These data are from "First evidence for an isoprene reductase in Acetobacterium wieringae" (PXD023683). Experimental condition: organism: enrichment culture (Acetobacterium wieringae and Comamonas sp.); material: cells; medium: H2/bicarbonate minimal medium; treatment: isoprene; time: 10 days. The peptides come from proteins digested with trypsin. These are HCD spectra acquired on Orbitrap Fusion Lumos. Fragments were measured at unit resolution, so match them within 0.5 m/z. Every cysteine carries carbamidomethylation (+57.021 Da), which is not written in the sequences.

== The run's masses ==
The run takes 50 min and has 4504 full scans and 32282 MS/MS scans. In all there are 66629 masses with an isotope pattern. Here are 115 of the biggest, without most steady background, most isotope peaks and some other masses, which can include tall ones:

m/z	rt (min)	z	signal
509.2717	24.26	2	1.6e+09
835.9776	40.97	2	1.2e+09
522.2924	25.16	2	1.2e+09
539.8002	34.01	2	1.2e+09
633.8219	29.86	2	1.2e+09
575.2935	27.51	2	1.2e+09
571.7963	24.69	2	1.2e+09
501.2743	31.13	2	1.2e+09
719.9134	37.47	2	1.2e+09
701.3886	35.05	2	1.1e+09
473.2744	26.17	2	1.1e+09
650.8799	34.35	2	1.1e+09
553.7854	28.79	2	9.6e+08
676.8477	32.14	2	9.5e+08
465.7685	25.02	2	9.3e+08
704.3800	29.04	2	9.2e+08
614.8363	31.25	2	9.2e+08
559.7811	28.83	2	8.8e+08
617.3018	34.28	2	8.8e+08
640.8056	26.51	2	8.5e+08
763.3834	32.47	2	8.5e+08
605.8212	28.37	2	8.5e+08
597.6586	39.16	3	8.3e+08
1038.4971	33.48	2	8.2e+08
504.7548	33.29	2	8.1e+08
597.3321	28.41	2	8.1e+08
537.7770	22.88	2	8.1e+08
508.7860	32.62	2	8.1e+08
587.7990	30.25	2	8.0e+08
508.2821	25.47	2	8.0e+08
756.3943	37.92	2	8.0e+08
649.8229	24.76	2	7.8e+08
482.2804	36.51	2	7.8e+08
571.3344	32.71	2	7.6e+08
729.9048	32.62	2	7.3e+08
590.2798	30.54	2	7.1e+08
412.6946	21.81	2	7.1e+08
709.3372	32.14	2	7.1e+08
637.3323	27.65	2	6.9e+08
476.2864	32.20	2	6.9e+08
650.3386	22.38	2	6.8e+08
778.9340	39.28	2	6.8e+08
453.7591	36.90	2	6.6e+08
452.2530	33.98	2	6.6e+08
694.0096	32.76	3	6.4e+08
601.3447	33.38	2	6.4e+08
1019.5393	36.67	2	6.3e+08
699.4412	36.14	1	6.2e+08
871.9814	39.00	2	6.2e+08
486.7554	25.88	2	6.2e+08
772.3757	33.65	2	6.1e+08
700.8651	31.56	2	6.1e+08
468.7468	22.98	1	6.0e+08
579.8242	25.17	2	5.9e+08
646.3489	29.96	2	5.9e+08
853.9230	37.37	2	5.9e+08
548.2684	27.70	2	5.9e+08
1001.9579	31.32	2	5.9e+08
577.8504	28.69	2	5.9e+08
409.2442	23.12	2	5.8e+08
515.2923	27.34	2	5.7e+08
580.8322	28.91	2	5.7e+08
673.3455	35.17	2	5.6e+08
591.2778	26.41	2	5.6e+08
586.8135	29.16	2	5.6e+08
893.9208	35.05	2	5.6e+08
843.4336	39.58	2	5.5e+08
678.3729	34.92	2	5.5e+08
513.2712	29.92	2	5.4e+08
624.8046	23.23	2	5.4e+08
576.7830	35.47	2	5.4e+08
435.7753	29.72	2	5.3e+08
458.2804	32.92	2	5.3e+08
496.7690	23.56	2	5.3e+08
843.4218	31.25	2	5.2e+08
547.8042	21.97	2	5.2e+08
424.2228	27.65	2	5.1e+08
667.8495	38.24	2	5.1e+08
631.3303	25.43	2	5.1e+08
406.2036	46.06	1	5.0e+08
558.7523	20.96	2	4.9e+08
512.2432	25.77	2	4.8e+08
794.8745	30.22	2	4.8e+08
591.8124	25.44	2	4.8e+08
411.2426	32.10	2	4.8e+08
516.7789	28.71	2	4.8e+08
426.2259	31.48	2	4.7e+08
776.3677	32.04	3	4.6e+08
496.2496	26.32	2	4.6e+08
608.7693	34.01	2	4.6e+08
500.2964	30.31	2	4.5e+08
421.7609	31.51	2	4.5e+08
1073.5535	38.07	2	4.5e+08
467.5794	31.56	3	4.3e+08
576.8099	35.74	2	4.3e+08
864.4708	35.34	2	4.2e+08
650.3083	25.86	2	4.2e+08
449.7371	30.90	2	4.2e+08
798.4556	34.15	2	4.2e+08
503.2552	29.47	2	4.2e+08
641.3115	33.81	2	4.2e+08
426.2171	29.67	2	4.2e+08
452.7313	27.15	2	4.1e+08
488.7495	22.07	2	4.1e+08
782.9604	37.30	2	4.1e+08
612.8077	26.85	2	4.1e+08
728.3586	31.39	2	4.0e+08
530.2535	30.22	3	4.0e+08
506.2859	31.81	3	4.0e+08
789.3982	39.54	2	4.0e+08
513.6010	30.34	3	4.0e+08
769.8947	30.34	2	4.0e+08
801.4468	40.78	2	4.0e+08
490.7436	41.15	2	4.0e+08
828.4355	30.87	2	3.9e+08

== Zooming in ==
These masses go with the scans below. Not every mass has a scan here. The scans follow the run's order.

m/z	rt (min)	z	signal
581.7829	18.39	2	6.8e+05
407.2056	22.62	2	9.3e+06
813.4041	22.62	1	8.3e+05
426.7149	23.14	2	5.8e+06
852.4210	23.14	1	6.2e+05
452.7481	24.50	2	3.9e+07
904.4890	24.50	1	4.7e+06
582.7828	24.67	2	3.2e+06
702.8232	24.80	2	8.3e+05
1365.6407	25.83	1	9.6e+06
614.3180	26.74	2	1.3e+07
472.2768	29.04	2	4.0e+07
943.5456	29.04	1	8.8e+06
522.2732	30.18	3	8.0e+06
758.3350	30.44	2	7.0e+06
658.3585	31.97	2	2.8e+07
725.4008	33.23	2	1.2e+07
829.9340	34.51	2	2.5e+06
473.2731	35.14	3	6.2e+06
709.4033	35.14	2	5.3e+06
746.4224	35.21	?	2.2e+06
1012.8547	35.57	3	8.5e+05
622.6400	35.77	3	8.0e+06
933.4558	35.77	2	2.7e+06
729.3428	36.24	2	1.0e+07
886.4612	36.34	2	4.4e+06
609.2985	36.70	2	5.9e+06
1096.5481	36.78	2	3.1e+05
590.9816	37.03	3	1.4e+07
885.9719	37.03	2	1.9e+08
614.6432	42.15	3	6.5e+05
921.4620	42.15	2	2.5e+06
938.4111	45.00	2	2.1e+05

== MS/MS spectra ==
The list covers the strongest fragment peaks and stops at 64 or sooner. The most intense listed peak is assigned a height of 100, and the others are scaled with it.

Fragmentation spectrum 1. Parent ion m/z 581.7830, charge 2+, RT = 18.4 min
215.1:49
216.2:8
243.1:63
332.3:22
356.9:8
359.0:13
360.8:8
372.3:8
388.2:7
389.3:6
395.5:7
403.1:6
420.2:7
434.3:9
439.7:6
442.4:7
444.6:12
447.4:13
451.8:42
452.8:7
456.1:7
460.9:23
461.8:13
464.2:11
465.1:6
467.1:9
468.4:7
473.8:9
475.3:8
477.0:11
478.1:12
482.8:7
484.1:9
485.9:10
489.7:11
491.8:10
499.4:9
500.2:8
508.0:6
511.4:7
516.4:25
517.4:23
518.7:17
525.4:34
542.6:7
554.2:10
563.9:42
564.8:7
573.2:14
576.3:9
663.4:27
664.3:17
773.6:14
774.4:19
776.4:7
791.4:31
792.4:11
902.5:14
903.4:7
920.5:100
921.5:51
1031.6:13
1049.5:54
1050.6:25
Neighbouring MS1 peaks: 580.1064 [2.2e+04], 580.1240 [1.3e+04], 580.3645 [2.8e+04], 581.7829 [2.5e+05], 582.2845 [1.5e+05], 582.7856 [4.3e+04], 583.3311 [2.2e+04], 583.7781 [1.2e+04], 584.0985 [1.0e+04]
Proposed peptides:
  IEEQSEDGKK (99%)
Ions assigned: 215.1 is a2 | 243.1 is b2 | 332.3 is y3 | 372.3 is b3 | 447.4 is y4 | 451.8 is y8-H2O^2+ | 460.9 is y8^2+ | 525.4 is y9^2+ | 576.3 is y5 | 663.4 is y6 | 774.4 is y7-NH3 | 791.4 is y7 | 792.4 is y7 isotope | 902.5 is y8-H2O | 920.5 is y8 | 921.5 is y8 isotope | 1049.5 is y9 | 1050.6 is y9 isotope

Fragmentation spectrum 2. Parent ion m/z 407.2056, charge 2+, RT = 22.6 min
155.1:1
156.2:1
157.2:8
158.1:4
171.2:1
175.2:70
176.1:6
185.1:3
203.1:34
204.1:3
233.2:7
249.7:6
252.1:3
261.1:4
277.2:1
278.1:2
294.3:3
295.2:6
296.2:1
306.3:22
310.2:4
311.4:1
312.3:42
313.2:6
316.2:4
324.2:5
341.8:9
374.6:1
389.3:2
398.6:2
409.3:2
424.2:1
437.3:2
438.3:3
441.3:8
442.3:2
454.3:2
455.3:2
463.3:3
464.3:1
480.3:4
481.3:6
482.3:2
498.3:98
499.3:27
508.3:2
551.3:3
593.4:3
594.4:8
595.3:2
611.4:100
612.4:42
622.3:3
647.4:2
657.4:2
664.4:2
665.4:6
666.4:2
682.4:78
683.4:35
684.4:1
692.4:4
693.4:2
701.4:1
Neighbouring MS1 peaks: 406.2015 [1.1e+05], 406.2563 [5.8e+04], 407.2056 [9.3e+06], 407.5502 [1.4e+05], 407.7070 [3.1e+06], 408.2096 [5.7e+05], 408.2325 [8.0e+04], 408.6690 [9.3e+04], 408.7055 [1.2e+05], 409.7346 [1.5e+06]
Proposed peptides:
  MALGEHR (95%)
Ions assigned: 157.2 is y1-H2O | 175.2 is y1 or a2 | 185.1 is b2-H2O | 203.1 is b2 | 294.3 is y2-H2O | 295.2 is y2-NH3 | 306.3 is y5^2+ | 312.3 is y2 | 316.2 is b3 | 341.8 is y6^2+ | 441.3 is y3 | 442.3 is y3 isotope | 480.3 is y4-H2O | 481.3 is y4-NH3 | 482.3 is y4-NH3 isotope | 498.3 is y4 | 499.3 is y4 isotope | 593.4 is y5-H2O | 594.4 is y5-NH3 | 595.3 is y5-NH3 isotope | 611.4 is y5 | 612.4 is y5 isotope | 664.4 is y6-H2O | 665.4 is y6-NH3 | 666.4 is y6-NH3 isotope | 682.4 is y6 | 683.4 is y6 isotope

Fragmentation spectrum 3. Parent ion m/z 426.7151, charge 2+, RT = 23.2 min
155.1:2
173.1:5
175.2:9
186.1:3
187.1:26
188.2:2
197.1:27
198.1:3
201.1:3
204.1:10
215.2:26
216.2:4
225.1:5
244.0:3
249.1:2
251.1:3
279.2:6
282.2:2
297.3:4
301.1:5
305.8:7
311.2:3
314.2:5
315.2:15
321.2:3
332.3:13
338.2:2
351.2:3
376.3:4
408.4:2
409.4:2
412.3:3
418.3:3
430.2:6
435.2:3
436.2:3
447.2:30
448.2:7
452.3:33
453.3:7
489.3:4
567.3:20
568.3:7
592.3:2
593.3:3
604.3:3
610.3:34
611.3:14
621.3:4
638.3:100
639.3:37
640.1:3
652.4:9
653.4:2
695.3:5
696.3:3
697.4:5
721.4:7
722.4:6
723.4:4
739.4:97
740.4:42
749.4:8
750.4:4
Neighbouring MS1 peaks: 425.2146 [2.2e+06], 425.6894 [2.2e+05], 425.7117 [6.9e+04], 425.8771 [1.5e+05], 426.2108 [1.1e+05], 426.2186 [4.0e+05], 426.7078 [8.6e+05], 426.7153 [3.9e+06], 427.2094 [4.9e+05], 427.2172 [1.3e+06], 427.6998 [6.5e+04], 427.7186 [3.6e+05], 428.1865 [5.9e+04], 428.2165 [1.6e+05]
Proposed peptides:
  ITADNYR (98%)
Ions assigned: 175.2 is y1 | 187.1 is a2 | 197.1 is b2-H2O | 215.2 is b2 | 321.2 is y2-NH3 | 338.2 is y2 | 435.2 is y3-NH3 | 452.3 is y3 | 453.3 is y3 isotope | 567.3 is y4 | 568.3 is y4 isotope | 621.3 is y5-NH3 | 638.3 is y5 | 639.3 is y5 isotope | 721.4 is y6-H2O | 739.4 is y6 | 740.4 is y6 isotope

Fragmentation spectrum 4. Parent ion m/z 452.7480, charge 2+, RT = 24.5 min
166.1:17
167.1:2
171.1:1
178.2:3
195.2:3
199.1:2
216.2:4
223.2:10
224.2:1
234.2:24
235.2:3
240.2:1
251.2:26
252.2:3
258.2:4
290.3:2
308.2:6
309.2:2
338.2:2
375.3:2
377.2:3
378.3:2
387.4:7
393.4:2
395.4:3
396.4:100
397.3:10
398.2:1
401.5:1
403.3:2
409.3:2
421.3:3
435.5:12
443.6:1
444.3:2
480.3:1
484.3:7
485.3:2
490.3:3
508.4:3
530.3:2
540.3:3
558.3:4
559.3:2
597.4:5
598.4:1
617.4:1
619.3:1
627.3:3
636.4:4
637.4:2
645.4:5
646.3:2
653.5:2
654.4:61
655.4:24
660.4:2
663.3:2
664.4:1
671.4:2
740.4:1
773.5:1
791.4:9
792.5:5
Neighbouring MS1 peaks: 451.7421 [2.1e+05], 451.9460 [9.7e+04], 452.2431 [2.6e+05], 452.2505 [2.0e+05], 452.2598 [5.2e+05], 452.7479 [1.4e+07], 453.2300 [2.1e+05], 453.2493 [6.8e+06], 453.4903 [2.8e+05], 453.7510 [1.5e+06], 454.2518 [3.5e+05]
Proposed peptides:
  IHGLSYSK (99%)
Ions assigned: 216.2 is y2-H2O | 223.2 is a2 | 234.2 is y2 | 251.2 is b2 | 308.2 is b3 | 396.4 is y7^2+ | 397.3 is y3 | 398.2 is y3 isotope | 403.3 is b4-H2O | 421.3 is b4 | 484.3 is y4 | 485.3 is y4 isotope | 490.3 is b5-H2O | 508.4 is b5 | 597.4 is y5 | 598.4 is y5 isotope | 636.4 is y6-H2O | 654.4 is y6 | 655.4 is y6 isotope | 791.4 is y7 | 792.5 is y7 isotope

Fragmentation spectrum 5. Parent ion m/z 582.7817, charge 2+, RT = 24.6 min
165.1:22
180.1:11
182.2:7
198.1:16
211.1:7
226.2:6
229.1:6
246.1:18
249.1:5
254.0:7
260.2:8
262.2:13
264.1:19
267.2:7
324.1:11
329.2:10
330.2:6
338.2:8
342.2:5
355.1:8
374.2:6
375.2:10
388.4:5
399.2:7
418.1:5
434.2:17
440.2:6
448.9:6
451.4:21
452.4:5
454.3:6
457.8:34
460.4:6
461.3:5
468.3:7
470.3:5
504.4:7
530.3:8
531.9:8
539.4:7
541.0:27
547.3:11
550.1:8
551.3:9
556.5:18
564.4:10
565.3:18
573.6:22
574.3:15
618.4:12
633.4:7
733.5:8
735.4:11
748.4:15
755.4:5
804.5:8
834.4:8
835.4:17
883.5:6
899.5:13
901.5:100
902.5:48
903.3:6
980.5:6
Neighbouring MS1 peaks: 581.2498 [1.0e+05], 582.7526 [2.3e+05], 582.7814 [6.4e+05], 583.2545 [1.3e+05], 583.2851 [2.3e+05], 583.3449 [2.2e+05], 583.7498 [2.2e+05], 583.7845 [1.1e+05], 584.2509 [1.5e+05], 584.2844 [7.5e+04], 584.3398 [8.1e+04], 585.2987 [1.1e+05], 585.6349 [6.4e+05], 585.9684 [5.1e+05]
Proposed peptides: no reliable match

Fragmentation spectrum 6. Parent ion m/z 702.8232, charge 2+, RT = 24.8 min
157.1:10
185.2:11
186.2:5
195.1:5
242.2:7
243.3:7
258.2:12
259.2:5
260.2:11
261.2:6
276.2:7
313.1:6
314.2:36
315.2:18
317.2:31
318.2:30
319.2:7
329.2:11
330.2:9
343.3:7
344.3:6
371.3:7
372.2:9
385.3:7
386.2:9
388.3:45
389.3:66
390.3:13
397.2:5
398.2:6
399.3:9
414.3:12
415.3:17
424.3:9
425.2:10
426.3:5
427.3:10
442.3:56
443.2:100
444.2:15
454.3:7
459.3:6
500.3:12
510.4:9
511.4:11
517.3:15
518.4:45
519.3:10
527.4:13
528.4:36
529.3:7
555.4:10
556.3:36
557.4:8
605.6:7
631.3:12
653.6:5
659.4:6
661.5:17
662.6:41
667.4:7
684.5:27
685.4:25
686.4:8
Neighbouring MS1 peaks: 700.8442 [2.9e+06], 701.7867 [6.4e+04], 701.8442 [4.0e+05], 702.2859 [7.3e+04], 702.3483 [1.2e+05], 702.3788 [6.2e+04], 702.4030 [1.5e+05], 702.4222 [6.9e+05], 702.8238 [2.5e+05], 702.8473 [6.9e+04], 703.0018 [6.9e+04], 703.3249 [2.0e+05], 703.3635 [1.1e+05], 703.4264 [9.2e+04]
Proposed peptides:
  GHQVDLYDSNEK (80%)
Ions assigned: 195.1 is b2 | 258.2 is y2-H2O | 276.2 is y2 | 372.2 is y3-H2O | 459.3 is y4-H2O

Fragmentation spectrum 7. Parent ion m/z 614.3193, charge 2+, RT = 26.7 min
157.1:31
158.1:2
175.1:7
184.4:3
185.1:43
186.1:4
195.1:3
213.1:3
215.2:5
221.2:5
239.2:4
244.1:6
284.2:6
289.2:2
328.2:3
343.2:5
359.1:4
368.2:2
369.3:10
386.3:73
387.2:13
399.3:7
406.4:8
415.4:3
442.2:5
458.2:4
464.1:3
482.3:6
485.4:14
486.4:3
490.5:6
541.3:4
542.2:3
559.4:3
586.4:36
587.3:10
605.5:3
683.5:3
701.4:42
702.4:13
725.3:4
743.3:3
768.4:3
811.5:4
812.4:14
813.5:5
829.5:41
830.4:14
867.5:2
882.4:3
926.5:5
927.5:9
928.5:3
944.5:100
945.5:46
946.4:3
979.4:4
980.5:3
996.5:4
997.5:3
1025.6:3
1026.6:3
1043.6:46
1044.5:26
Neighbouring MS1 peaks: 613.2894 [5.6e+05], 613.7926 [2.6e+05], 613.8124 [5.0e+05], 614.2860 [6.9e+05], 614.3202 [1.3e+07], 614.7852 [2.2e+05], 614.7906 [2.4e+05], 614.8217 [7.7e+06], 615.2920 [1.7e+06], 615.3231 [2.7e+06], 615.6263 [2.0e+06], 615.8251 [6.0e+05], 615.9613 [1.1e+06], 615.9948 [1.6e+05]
Proposed peptides:
  ALVDQDTVPNR (99%)
Ions assigned: 157.1 is a2 or y1-H2O | 175.1 is y1 | 185.1 is b2 | 284.2 is b3 | 289.2 is y2 | 368.2 is y3-H2O | 369.3 is y3-NH3 | 386.3 is y3 | 387.2 is y3 isotope | 399.3 is b4 | 415.4 is y7^2+ | 485.4 is y4 | 486.4 is y4 isotope | 586.4 is y5 | 587.3 is y5 isotope | 683.5 is y6-H2O | 701.4 is y6 | 702.4 is y6 isotope | 725.3 is b7-H2O | 743.3 is b7 | 811.5 is y7-H2O | 812.4 is y7-NH3 | 813.5 is y7-NH3 isotope | 829.5 is y7 | 830.4 is y7 isotope | 926.5 is y8-H2O | 927.5 is y8-NH3 | 928.5 is y8-NH3 isotope | 944.5 is y8 | 945.5 is y8 isotope | 1043.6 is y9 | 1044.5 is y9 isotope

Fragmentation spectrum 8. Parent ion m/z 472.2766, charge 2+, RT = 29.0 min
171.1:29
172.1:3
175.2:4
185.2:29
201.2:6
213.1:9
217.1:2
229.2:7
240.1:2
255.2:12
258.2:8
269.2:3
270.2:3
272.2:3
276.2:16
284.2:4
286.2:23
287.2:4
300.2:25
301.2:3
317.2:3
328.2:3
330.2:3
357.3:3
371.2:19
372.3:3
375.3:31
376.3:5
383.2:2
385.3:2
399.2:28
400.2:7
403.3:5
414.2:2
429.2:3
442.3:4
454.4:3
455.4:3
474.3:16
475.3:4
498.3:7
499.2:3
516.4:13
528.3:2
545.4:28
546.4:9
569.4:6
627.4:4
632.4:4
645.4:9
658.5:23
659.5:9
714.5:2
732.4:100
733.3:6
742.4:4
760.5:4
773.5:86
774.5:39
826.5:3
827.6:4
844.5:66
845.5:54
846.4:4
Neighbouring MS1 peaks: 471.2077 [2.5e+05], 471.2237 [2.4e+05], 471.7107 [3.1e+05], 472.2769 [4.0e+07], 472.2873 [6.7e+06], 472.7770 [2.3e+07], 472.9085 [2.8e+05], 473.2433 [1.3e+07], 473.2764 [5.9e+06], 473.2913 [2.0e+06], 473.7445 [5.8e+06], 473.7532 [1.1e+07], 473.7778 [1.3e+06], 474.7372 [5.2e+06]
Proposed peptides:
  VADLAVVEK (99%)
Ions assigned: 171.1 is b2 | 258.2 is a3 or y2-H2O | 276.2 is y2 | 286.2 is b3 | 357.3 is y3-H2O | 371.2 is a4 | 375.3 is y3 | 376.3 is y3 isotope | 399.2 is b4 | 400.2 is b4 isotope | 442.3 is a5 | 474.3 is y4 | 475.3 is y4 isotope | 545.4 is y5 | 546.4 is y5 isotope | 569.4 is b6 | 658.5 is y6 | 659.5 is y6 isotope | 773.5 is y7 | 774.5 is y7 isotope | 826.5 is y8-H2O | 827.6 is y8-NH3 | 844.5 is y8

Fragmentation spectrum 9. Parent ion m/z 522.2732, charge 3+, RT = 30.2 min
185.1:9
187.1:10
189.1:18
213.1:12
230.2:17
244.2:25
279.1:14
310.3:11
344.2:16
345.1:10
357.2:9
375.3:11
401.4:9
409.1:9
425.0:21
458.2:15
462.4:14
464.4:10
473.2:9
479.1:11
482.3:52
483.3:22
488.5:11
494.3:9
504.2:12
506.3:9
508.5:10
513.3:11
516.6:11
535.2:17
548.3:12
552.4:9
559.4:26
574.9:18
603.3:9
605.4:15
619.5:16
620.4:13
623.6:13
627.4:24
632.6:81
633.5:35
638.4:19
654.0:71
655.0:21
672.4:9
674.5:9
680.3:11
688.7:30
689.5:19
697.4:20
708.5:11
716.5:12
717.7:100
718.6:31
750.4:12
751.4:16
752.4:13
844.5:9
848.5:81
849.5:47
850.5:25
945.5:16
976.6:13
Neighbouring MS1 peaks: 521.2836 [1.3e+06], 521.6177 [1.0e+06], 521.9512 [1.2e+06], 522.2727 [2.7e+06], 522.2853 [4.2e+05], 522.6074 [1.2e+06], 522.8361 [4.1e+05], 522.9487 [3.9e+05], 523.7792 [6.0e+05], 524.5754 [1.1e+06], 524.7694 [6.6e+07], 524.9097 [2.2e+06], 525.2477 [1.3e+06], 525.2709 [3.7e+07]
Proposed peptides:
  MGIDATKPLSGYSPK (99%)
Ions assigned: 189.1 is b2 | 244.2 is y2 | 425.0 is y8^2+ | 464.4 is b9^2+ | 494.3 is y4 | 516.6 is precursor-H2O^3+ | 574.9 is y11^2+ | 632.6 is y12^2+ | 638.4 is y6 | 717.7 is y14^2+ | 751.4 is y7 | 848.5 is y8 | 849.5 is y8 isotope | 976.6 is y9

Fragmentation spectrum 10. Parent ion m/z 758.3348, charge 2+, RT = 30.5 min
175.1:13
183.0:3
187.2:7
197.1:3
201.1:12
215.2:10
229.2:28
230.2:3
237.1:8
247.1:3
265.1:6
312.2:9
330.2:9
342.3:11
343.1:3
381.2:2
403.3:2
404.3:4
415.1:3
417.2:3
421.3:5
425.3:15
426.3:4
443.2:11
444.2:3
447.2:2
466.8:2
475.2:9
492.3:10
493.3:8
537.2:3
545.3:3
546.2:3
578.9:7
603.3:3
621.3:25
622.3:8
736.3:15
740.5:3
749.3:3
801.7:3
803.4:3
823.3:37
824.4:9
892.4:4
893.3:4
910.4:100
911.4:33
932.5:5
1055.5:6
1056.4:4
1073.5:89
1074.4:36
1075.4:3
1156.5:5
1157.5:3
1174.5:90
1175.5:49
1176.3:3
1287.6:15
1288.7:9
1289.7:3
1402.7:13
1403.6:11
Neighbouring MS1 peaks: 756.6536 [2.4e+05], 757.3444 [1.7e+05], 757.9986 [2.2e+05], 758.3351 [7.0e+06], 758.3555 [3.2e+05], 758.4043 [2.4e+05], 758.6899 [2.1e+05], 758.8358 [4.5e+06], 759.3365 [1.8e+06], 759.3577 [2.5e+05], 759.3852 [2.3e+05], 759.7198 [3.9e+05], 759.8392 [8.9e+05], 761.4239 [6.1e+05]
Proposed peptides:
  IDITYSSDEAMDR (99%)
Ions assigned: 175.1 is y1 | 201.1 is a2 | 229.2 is b2 | 342.3 is b3 | 421.3 is y3 | 425.3 is b4-H2O | 426.3 is b4-H2O isotope | 443.2 is b4 | 444.2 is b4 isotope | 475.2 is y4-NH3 | 492.3 is y4 | 537.2 is y9^2+ | 603.3 is y5-H2O | 621.3 is y5 | 622.3 is y5 isotope | 736.3 is y6 | 749.3 is precursor-H2O^2+ | 823.3 is y7 | 824.4 is y7 isotope | 892.4 is y8-H2O | 910.4 is y8 | 911.4 is y8 isotope | 1055.5 is y9-H2O | 1073.5 is y9 | 1074.4 is y9 isotope | 1156.5 is y10-H2O | 1174.5 is y10 | 1175.5 is y10 isotope | 1287.6 is y11 | 1288.7 is y11 isotope | 1402.7 is y12 | 1403.6 is y12 isotope

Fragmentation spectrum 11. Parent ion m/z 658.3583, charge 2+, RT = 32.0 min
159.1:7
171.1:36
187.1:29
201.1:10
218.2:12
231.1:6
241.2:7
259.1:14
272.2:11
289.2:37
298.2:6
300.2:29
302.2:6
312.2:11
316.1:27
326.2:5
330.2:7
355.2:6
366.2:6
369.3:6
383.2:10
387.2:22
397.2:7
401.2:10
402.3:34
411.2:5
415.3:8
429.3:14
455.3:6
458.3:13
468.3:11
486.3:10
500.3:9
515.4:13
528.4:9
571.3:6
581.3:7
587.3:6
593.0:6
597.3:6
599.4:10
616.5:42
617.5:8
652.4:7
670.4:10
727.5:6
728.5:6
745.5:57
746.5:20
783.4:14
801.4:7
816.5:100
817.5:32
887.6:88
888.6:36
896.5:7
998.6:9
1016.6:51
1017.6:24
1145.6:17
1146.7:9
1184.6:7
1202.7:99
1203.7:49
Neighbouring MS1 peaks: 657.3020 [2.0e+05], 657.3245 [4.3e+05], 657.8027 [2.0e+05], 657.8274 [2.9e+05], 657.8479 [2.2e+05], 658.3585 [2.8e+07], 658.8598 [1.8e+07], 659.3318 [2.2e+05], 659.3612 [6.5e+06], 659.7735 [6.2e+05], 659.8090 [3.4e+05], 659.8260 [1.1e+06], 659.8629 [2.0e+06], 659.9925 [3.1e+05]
Proposed peptides:
  IGEEAAETIIAAK (99%)
Ions assigned: 171.1 is b2 | 201.1 is y2-NH3 | 218.2 is y2 | 272.2 is a3 or y3-NH3 | 289.2 is y3 | 300.2 is b3 | 401.2 is a4 | 402.3 is y4 | 411.2 is b4-H2O | 429.3 is b4 | 500.3 is b5 | 515.4 is y5 | 571.3 is b6 | 593.0 is y12-H2O^2+ | 599.4 is y6-NH3 | 616.5 is y6 | 617.5 is y6 isotope | 727.5 is y7-H2O | 745.5 is y7 | 746.5 is y7 isotope | 783.4 is b8-H2O | 801.4 is b8 | 816.5 is y8 | 817.5 is y8 isotope | 887.6 is y9 | 888.6 is y9 isotope | 896.5 is b9-H2O | 998.6 is y10-H2O | 1016.6 is y10 | 1017.6 is y10 isotope | 1145.6 is y11 | 1146.7 is y11 isotope | 1184.6 is y12-H2O | 1202.7 is y12 | 1203.7 is y12 isotope

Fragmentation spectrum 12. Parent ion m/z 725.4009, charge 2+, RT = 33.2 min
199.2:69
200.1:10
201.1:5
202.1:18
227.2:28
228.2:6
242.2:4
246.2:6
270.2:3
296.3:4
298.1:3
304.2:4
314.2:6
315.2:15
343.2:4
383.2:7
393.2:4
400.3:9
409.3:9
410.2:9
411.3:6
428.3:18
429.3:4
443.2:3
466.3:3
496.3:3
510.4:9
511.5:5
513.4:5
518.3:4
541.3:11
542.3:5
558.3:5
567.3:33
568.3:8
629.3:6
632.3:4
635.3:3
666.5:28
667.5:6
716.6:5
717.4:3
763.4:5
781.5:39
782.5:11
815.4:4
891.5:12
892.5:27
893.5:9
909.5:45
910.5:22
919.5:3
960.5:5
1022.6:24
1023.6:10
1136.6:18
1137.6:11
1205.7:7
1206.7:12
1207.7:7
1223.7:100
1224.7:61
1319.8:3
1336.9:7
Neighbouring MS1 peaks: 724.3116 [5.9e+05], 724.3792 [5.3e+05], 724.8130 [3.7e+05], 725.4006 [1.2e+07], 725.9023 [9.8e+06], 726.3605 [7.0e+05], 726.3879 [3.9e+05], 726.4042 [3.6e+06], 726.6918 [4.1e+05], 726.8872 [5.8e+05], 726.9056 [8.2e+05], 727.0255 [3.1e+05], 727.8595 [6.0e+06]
Proposed peptides:
  IISNIQDVGTYVK (99%)
Ions assigned: 199.2 is a2 | 227.2 is b2 | 246.2 is y2 | 296.3 is b3-H2O | 314.2 is b3 | 400.3 is a4 | 409.3 is y3 | 428.3 is b4 | 429.3 is b4 isotope | 510.4 is y4 | 513.4 is a5 | 541.3 is b5 | 542.3 is b5 isotope | 567.3 is y5 | 568.3 is y5 isotope | 666.5 is y6 | 667.5 is y6 isotope | 716.6 is precursor-H2O^2+ | 763.4 is y7-H2O | 781.5 is y7 | 782.5 is y7 isotope | 891.5 is y8-H2O | 892.5 is y8-NH3 | 893.5 is y8-NH3 isotope | 909.5 is y8 | 910.5 is y8 isotope | 1022.6 is y9 | 1136.6 is y10 | 1137.6 is y10 isotope | 1205.7 is y11-H2O | 1206.7 is y11-NH3 | 1207.7 is y11-NH3 isotope | 1223.7 is y11 | 1224.7 is y11 isotope | 1319.8 is y12-NH3 | 1336.9 is y12

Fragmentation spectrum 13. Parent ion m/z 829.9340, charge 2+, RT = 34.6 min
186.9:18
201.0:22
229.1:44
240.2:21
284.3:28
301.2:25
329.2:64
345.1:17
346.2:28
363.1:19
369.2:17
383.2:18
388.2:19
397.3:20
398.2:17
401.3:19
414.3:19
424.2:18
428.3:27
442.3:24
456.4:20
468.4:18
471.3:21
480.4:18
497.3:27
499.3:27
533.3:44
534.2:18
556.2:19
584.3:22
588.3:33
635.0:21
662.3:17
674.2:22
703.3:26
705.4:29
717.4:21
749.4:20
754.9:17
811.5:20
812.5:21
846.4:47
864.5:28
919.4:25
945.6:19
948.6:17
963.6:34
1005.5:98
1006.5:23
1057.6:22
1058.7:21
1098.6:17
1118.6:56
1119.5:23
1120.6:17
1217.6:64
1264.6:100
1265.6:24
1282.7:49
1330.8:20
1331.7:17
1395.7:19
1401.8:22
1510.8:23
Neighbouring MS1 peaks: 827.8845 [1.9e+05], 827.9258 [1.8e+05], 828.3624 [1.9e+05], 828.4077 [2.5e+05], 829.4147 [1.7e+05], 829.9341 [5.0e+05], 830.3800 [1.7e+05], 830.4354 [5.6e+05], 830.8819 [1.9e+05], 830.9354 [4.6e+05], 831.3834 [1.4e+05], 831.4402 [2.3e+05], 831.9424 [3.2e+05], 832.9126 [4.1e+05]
Proposed peptides:
  GSLAIVIGNEGN(+0.98)GISEK (95%)
Ions assigned: 240.2 is b3-H2O | 301.2 is a4 | 329.2 is b4 | 346.2 is y3-NH3 | 363.1 is y3 | 414.3 is a5 | 424.2 is b5-H2O | 442.3 is b5 | 533.3 is y5 | 534.2 is y5 isotope | 705.4 is y7 | 948.6 is y9 | 1005.5 is y10 | 1006.5 is y10 isotope | 1098.6 is a12 | 1118.6 is y11 | 1119.5 is y11 isotope | 1217.6 is y12 | 1330.8 is y13 | 1331.7 is y13 isotope | 1401.8 is y14

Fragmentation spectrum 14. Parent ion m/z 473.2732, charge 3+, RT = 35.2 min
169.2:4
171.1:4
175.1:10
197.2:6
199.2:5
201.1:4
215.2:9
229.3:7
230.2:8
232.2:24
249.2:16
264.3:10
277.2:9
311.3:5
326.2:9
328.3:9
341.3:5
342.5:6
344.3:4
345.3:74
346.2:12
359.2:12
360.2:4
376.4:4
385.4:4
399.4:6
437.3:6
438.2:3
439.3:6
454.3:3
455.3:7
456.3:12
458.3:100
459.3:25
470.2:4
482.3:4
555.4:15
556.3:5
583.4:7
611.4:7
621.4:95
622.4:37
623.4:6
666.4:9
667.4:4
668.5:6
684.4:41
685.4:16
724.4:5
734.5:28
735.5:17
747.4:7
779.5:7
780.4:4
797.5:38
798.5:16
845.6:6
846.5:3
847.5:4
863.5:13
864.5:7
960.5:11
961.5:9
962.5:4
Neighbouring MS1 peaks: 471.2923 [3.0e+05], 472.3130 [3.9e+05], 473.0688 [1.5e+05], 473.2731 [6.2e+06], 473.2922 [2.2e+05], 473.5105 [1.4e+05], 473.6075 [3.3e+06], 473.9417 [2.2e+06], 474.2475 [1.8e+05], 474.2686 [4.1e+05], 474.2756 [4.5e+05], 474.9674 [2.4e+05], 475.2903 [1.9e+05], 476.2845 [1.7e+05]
Proposed peptides:
  TKEPVELYLLGR (99%)
Ions assigned: 175.1 is y1 | 215.2 is y2-NH3 | 230.2 is b2 | 232.2 is y2 | 311.3 is y5^2+ | 328.3 is y3-NH3 | 341.3 is b3-H2O | 345.3 is y3 | 359.2 is b3 | 360.2 is b3 isotope | 399.4 is b7^2+ | 456.3 is b4 | 458.3 is y4 | 459.3 is y4 isotope | 555.4 is b5 | 556.3 is b5 isotope | 621.4 is y5 | 666.4 is b6-H2O | 684.4 is b6 | 685.4 is b6 isotope | 734.5 is y6 | 735.5 is y6 isotope | 779.5 is b7-H2O | 797.5 is b7 | 798.5 is b7 isotope | 845.6 is y7-H2O | 863.5 is y7 | 864.5 is y7 isotope | 960.5 is b8 | 961.5 is b8 isotope

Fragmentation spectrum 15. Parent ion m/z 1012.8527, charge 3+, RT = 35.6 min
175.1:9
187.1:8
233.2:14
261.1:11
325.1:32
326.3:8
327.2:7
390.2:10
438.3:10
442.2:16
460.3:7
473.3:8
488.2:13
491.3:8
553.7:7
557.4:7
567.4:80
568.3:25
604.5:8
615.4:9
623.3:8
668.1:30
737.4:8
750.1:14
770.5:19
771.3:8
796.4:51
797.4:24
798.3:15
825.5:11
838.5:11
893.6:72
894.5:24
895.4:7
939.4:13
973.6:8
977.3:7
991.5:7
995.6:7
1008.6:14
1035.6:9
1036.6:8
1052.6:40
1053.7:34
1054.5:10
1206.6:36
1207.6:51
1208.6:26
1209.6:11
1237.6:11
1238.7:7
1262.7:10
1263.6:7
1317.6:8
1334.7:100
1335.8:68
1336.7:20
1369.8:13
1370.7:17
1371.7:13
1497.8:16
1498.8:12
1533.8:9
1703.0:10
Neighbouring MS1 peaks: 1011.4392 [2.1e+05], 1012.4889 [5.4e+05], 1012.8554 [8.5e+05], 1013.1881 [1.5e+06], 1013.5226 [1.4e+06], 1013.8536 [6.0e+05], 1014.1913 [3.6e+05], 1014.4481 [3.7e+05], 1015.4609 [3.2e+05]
Proposed peptides:
  DVSQGKPINIPINYYPNDDPTQPPVVR (99%)
Ions assigned: 175.1 is y1 | 567.4 is y5 | 568.3 is y5 isotope | 615.4 is b6 | 668.1 is y12^2+ | 770.5 is b14^2+ | 796.4 is y7 | 797.4 is y7 isotope | 825.5 is b8 | 893.6 is y8 | 894.5 is y8 isotope | 939.4 is b9 | 991.5 is y9-NH3 | 1008.6 is y9 | 1035.6 is b10-NH3 | 1052.6 is b10 | 1053.7 is b10 isotope | 1237.6 is y11 | 1238.7 is y11 isotope | 1262.7 is b12 | 1263.6 is b12 isotope | 1317.6 is y12-NH3 | 1334.7 is y12 | 1335.8 is y12 isotope | 1497.8 is y13 | 1498.8 is y13 isotope | 1703.0 is b15

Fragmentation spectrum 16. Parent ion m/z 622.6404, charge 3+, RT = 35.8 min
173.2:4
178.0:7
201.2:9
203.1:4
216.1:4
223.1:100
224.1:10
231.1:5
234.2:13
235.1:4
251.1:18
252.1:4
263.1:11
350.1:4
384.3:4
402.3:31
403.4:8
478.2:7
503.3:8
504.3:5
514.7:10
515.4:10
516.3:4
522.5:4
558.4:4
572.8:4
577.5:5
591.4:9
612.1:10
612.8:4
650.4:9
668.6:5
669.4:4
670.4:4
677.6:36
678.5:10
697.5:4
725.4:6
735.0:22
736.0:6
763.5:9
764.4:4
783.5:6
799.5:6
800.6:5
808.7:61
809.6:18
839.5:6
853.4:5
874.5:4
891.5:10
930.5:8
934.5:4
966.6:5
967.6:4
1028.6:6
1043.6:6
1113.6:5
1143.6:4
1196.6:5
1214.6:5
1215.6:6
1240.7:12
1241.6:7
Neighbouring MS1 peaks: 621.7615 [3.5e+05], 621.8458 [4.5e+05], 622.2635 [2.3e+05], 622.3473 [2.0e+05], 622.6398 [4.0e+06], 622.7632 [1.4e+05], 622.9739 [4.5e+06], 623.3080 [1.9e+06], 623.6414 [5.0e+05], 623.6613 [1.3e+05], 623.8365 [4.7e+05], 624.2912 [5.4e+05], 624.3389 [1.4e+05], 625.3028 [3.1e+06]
Proposed peptides:
  SYFDLPDHQIFTPASK (99%)
Ions assigned: 216.1 is y2-H2O | 223.1 is a2 | 234.2 is y2 | 251.1 is b2 | 384.3 is y4-H2O | 402.3 is y4 | 403.4 is y4 isotope | 503.3 is y5 | 514.7 is y9^2+ | 612.1 is y11-H2O^2+ | 650.4 is y6 | 677.6 is y12^2+ | 735.0 is y13^2+ | 763.5 is y7 | 764.4 is y7 isotope | 808.7 is y14^2+ | 874.5 is y8-NH3 | 891.5 is y8 | 1028.6 is y9 | 1143.6 is y10 | 1240.7 is y11 | 1241.6 is y11 isotope

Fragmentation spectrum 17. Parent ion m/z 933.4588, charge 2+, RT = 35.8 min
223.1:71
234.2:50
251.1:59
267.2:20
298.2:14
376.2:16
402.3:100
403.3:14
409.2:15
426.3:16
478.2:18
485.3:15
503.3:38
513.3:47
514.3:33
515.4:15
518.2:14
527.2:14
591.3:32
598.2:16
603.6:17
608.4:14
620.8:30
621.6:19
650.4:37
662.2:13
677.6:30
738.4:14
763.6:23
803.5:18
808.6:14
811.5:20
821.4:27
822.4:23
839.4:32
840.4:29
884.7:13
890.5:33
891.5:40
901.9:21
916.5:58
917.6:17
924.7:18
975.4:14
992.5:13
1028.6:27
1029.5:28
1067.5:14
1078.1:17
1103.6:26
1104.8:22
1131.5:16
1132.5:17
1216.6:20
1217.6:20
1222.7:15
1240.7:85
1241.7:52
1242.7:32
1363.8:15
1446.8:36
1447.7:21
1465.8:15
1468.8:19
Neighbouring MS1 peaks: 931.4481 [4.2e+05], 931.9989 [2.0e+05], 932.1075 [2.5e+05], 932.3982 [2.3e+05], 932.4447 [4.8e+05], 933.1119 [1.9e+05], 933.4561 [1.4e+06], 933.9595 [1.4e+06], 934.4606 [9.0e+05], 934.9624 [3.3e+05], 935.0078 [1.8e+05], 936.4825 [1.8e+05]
The same neutral mass as scan 16, at another charge and at about the same time. Shared peaks include that scan's y5, y6, y7, y8, y9, y11, y12^2+ and y14^2+.
Proposed peptides:
  SYFDLPDHQIFTPASK (99%)
Ions assigned: 223.1 is a2 | 234.2 is y2 | 251.1 is b2 | 402.3 is y4 | 403.3 is y4 isotope | 485.3 is a4 | 503.3 is y5 | 513.3 is b4 | 608.4 is b5-H2O | 620.8 is y11^2+ | 650.4 is y6 | 677.6 is y12^2+ | 763.6 is y7 | 808.6 is y14^2+ | 891.5 is y8 | 924.7 is precursor-H2O^2+ | 975.4 is b8 | 1028.6 is y9 | 1103.6 is b9 | 1216.6 is b10 | 1222.7 is y11-H2O | 1240.7 is y11 | 1241.7 is y11 isotope | 1363.8 is b11 | 1446.8 is b12-H2O | 1468.8 is y13

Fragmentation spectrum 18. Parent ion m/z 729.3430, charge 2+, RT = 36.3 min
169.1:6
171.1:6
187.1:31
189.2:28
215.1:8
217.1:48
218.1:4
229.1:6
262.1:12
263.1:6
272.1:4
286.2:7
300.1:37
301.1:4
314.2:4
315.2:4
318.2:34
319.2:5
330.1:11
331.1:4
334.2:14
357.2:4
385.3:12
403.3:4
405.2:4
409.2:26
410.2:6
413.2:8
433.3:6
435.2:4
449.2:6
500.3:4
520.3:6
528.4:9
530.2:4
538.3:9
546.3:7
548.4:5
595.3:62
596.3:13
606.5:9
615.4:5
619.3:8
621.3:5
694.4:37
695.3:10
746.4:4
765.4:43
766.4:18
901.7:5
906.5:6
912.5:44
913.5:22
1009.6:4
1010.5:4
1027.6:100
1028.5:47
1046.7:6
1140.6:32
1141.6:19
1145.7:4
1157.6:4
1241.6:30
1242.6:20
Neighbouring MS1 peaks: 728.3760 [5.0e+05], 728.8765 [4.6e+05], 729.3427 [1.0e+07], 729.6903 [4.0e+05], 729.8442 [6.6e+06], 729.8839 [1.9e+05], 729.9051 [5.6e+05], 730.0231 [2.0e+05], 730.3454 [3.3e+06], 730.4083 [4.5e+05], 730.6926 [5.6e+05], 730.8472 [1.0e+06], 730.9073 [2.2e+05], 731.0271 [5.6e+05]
Proposed peptides:
  SETIDFAVGEFDK (99%)
Ions assigned: 189.2 is a2 | 217.1 is b2 | 262.1 is y2 | 300.1 is b3-H2O | 318.2 is b3 | 403.3 is a4 | 409.2 is y3 | 410.2 is y3 isotope | 413.2 is b4-H2O | 520.3 is y4-H2O | 528.4 is b5-H2O | 538.3 is y4 | 546.3 is b5 | 595.3 is y5 | 596.3 is y5 isotope | 621.3 is y11^2+ | 694.4 is y6 | 695.3 is y6 isotope | 746.4 is b7-H2O | 765.4 is y7 | 766.4 is y7 isotope | 912.5 is y8 | 913.5 is y8 isotope | 1009.6 is y9-H2O | 1010.5 is y9-NH3 | 1027.6 is y9 | 1028.5 is y9 isotope | 1140.6 is y10 | 1141.6 is y10 isotope | 1241.6 is y11 | 1242.6 is y11 isotope

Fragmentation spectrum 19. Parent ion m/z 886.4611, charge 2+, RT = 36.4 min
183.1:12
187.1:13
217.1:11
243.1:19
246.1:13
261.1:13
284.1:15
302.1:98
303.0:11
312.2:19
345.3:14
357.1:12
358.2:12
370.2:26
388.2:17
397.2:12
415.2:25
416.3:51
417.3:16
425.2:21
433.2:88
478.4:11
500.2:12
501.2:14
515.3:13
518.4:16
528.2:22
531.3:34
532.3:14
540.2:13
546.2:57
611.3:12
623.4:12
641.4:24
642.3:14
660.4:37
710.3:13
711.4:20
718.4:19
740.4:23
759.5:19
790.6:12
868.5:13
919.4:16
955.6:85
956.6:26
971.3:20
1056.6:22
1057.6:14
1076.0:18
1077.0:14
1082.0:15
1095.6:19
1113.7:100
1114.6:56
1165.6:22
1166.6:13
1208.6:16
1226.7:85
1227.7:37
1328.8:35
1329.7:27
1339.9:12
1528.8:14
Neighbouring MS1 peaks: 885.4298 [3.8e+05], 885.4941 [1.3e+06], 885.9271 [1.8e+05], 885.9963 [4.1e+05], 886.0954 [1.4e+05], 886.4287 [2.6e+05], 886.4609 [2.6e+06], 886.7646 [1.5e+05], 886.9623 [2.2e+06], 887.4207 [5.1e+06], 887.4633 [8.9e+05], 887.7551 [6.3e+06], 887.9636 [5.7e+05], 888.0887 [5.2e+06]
Proposed peptides:
  DGEMIIGTPVVEN(+0.98)AVVK (95%)
Ions assigned: 246.1 is y2 | 284.1 is b3-H2O | 302.1 is b3 | 345.3 is y3 | 415.2 is b4-H2O | 416.3 is y4 | 417.3 is y4 isotope | 433.2 is b4 | 478.4 is y9^2+ | 518.4 is a5 | 528.2 is b5-H2O | 531.3 is y5 | 532.3 is y5 isotope | 546.2 is b5 | 641.4 is b6-H2O | 660.4 is y6 | 759.5 is y7 | 955.6 is y9 | 956.6 is y9 isotope | 1056.6 is y10 | 1057.6 is y10 isotope | 1113.7 is y11 | 1114.6 is y11 isotope | 1226.7 is y12 | 1227.7 is y12 isotope | 1339.9 is y13

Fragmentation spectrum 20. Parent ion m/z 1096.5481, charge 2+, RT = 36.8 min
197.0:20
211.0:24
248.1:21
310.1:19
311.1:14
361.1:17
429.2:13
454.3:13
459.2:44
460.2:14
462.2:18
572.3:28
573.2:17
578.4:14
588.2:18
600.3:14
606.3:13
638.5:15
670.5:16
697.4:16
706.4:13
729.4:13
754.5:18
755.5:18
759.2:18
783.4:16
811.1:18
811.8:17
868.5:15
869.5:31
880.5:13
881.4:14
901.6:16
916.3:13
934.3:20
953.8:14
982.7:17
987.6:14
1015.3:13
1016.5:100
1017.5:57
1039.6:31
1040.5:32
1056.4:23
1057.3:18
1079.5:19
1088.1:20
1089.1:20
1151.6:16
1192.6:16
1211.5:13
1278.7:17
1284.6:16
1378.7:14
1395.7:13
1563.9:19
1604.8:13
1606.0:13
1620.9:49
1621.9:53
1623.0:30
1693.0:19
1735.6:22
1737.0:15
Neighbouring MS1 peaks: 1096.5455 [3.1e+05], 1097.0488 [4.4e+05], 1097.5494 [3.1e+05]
Proposed peptides:
  LPVFDPNNQQGIDYETLTK (99%)
Ions assigned: 211.0 is b2 | 248.1 is y2 | 310.1 is b3 | 361.1 is y3 | 429.2 is a4 | 462.2 is y4 | 572.3 is b5 | 754.5 is y6 | 755.5 is a7 | 783.4 is b7 | 811.1 is y14^2+ | 868.5 is y15^2+ | 869.5 is y7 | 880.5 is b8-NH3 | 982.7 is y8 or y17-H2O^2+ | 1039.6 is y9 | 1192.6 is b11-H2O | 1278.7 is y11-NH3 | 1620.9 is y14 | 1621.9 is y14 isotope | 1735.6 is y15

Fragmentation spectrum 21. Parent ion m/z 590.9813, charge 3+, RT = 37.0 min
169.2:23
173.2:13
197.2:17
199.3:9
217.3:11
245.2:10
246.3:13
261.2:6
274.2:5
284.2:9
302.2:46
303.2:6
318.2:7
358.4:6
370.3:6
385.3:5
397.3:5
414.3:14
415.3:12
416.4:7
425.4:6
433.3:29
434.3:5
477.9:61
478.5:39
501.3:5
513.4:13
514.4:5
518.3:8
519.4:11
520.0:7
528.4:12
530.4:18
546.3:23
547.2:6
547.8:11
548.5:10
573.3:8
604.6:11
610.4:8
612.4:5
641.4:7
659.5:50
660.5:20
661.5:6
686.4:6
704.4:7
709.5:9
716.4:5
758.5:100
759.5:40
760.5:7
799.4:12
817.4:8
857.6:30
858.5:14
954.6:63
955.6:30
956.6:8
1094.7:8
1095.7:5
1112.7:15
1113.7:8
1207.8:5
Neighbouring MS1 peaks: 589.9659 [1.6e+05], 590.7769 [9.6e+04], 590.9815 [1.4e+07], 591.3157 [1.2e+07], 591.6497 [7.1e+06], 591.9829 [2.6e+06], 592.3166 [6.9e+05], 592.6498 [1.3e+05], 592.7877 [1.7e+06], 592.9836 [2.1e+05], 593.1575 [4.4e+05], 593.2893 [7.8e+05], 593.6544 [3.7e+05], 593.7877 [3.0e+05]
Relative to scan 19, this peptide measures about 0.99 Da lighter. Shared peaks include scan 19's b3, b4, b5 and y2.
Proposed peptides:
  DGEMIIGTPVVENAVVK (99%)
Ions assigned: 173.2 is b2 | 217.3 is b4^2+ | 246.3 is y2 | 274.2 is a3 | 284.2 is b3-H2O | 302.2 is b3 | 433.3 is b4 | 434.3 is b4 isotope | 477.9 is y9^2+ | 513.4 is y5-NH3 | 514.4 is y5-NH3 isotope | 518.3 is a5 | 519.4 is y10-H2O^2+ | 528.4 is y10^2+ or b5-H2O | 530.4 is y5 | 546.3 is b5 | 547.2 is b5 isotope | 547.8 is b11-H2O^2+ or y11-H2O^2+ | 604.6 is y12-H2O^2+ | 612.4 is b12-H2O^2+ | 659.5 is y6 | 660.5 is y6 isotope | 716.4 is b7 | 758.5 is y7 | 759.5 is y7 isotope | 799.4 is b8-H2O | 817.4 is b8 | 857.6 is y8 | 858.5 is y8 isotope | 954.6 is y9 | 955.6 is y9 isotope | 1112.7 is b11 or y11 | 1207.8 is y12-H2O

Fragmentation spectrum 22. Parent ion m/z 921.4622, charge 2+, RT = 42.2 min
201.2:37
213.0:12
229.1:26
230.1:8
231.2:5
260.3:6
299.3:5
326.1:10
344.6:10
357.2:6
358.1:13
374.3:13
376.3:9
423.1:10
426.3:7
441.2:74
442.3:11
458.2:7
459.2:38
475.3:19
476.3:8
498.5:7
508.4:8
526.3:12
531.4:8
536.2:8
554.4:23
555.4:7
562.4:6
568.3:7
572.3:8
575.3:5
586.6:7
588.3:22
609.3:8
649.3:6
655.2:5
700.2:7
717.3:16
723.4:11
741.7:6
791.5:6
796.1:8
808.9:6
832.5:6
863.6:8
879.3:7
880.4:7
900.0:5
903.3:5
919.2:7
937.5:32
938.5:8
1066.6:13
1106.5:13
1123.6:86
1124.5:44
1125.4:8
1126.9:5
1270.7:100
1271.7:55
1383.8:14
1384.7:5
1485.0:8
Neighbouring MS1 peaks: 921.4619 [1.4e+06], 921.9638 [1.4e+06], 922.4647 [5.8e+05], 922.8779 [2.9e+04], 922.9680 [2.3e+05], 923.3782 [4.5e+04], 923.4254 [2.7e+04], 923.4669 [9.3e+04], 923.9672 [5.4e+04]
Proposed peptides:
  DIETLFGEGYELTNIK (99%)
Ions assigned: 201.2 is a2 | 229.1 is b2 | 260.3 is y2 | 357.2 is y3-NH3 | 358.1 is b3 | 374.3 is y3 | 441.2 is b4-H2O | 442.3 is b4-H2O isotope | 458.2 is y4-NH3 | 459.2 is b4 | 475.3 is y4 | 476.3 is y4 isotope | 554.4 is b5-H2O | 555.4 is b5-H2O isotope | 562.4 is y10^2+ | 572.3 is b5 | 588.3 is y5 | 717.3 is y6 | 880.4 is y7 | 937.5 is y8 | 938.5 is y8 isotope | 1066.6 is y9 | 1106.5 is y10-NH3 | 1123.6 is y10 | 1124.5 is y10 isotope | 1270.7 is y11 | 1271.7 is y11 isotope | 1383.8 is y12 | 1384.7 is y12 isotope

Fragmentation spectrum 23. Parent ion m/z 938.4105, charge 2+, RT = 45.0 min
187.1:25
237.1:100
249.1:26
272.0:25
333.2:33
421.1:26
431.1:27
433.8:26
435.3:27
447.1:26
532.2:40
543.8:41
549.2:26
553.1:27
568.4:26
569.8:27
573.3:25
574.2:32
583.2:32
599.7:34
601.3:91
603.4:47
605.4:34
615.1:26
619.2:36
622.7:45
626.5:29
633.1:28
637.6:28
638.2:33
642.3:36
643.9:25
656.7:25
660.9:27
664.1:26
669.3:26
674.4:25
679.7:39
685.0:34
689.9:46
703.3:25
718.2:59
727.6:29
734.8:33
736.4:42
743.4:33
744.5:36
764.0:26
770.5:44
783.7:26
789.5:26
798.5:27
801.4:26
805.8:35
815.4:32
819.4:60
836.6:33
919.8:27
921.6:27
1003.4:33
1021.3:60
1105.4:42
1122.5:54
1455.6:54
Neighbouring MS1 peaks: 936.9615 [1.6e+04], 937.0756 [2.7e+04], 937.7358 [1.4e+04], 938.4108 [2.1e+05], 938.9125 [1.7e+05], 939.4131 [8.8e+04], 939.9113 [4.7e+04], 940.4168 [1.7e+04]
Proposed peptides:
  EFGDTSPVGMTFGELASM (90%)
Ions assigned: 237.1 is y2 | 249.1 is a2 | 421.1 is y4 | 431.1 is b4-H2O | 619.2 is b6-H2O | 815.4 is b8-H2O | 1021.3 is b10 | 1122.5 is b11 | 1455.6 is b14

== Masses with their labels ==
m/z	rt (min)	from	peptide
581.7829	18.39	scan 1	IEEQSEDGKK
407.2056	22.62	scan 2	MALGEHR
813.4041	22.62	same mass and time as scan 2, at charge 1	MALGEHR
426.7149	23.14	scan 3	ITADNYR
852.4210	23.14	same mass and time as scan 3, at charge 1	ITADNYR
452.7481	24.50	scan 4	IHGLSYSK
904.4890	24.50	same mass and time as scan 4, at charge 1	IHGLSYSK
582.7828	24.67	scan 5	unassigned
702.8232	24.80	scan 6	GHQVDLYDSNEK (uncertain)
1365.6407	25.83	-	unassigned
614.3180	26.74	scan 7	ALVDQDTVPNR
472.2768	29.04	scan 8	VADLAVVEK
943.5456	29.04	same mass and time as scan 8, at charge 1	VADLAVVEK
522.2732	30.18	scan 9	MGIDATKPLSGYSPK
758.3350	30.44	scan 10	IDITYSSDEAMDR
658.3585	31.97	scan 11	IGEEAAETIIAAK
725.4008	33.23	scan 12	IISNIQDVGTYVK
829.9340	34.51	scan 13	GSLAIVIGNEGN(+0.98)GISEK
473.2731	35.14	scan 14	TKEPVELYLLGR
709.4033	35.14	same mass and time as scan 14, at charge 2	TKEPVELYLLGR
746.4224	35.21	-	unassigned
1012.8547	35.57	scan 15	DVSQGKPINIPINYYPNDDPTQPPVVR
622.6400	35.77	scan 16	SYFDLPDHQIFTPASK
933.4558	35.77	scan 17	SYFDLPDHQIFTPASK
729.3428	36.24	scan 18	SETIDFAVGEFDK
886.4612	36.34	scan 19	DGEMIIGTPVVEN(+0.98)AVVK
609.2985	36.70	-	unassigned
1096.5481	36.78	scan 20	LPVFDPNNQQGIDYETLTK
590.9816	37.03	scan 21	DGEMIIGTPVVENAVVK
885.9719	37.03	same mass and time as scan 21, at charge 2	DGEMIIGTPVVENAVVK
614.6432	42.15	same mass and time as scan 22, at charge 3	DIETLFGEGYELTNIK
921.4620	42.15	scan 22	DIETLFGEGYELTNIK
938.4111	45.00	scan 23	EFGDTSPVGMTFGELASM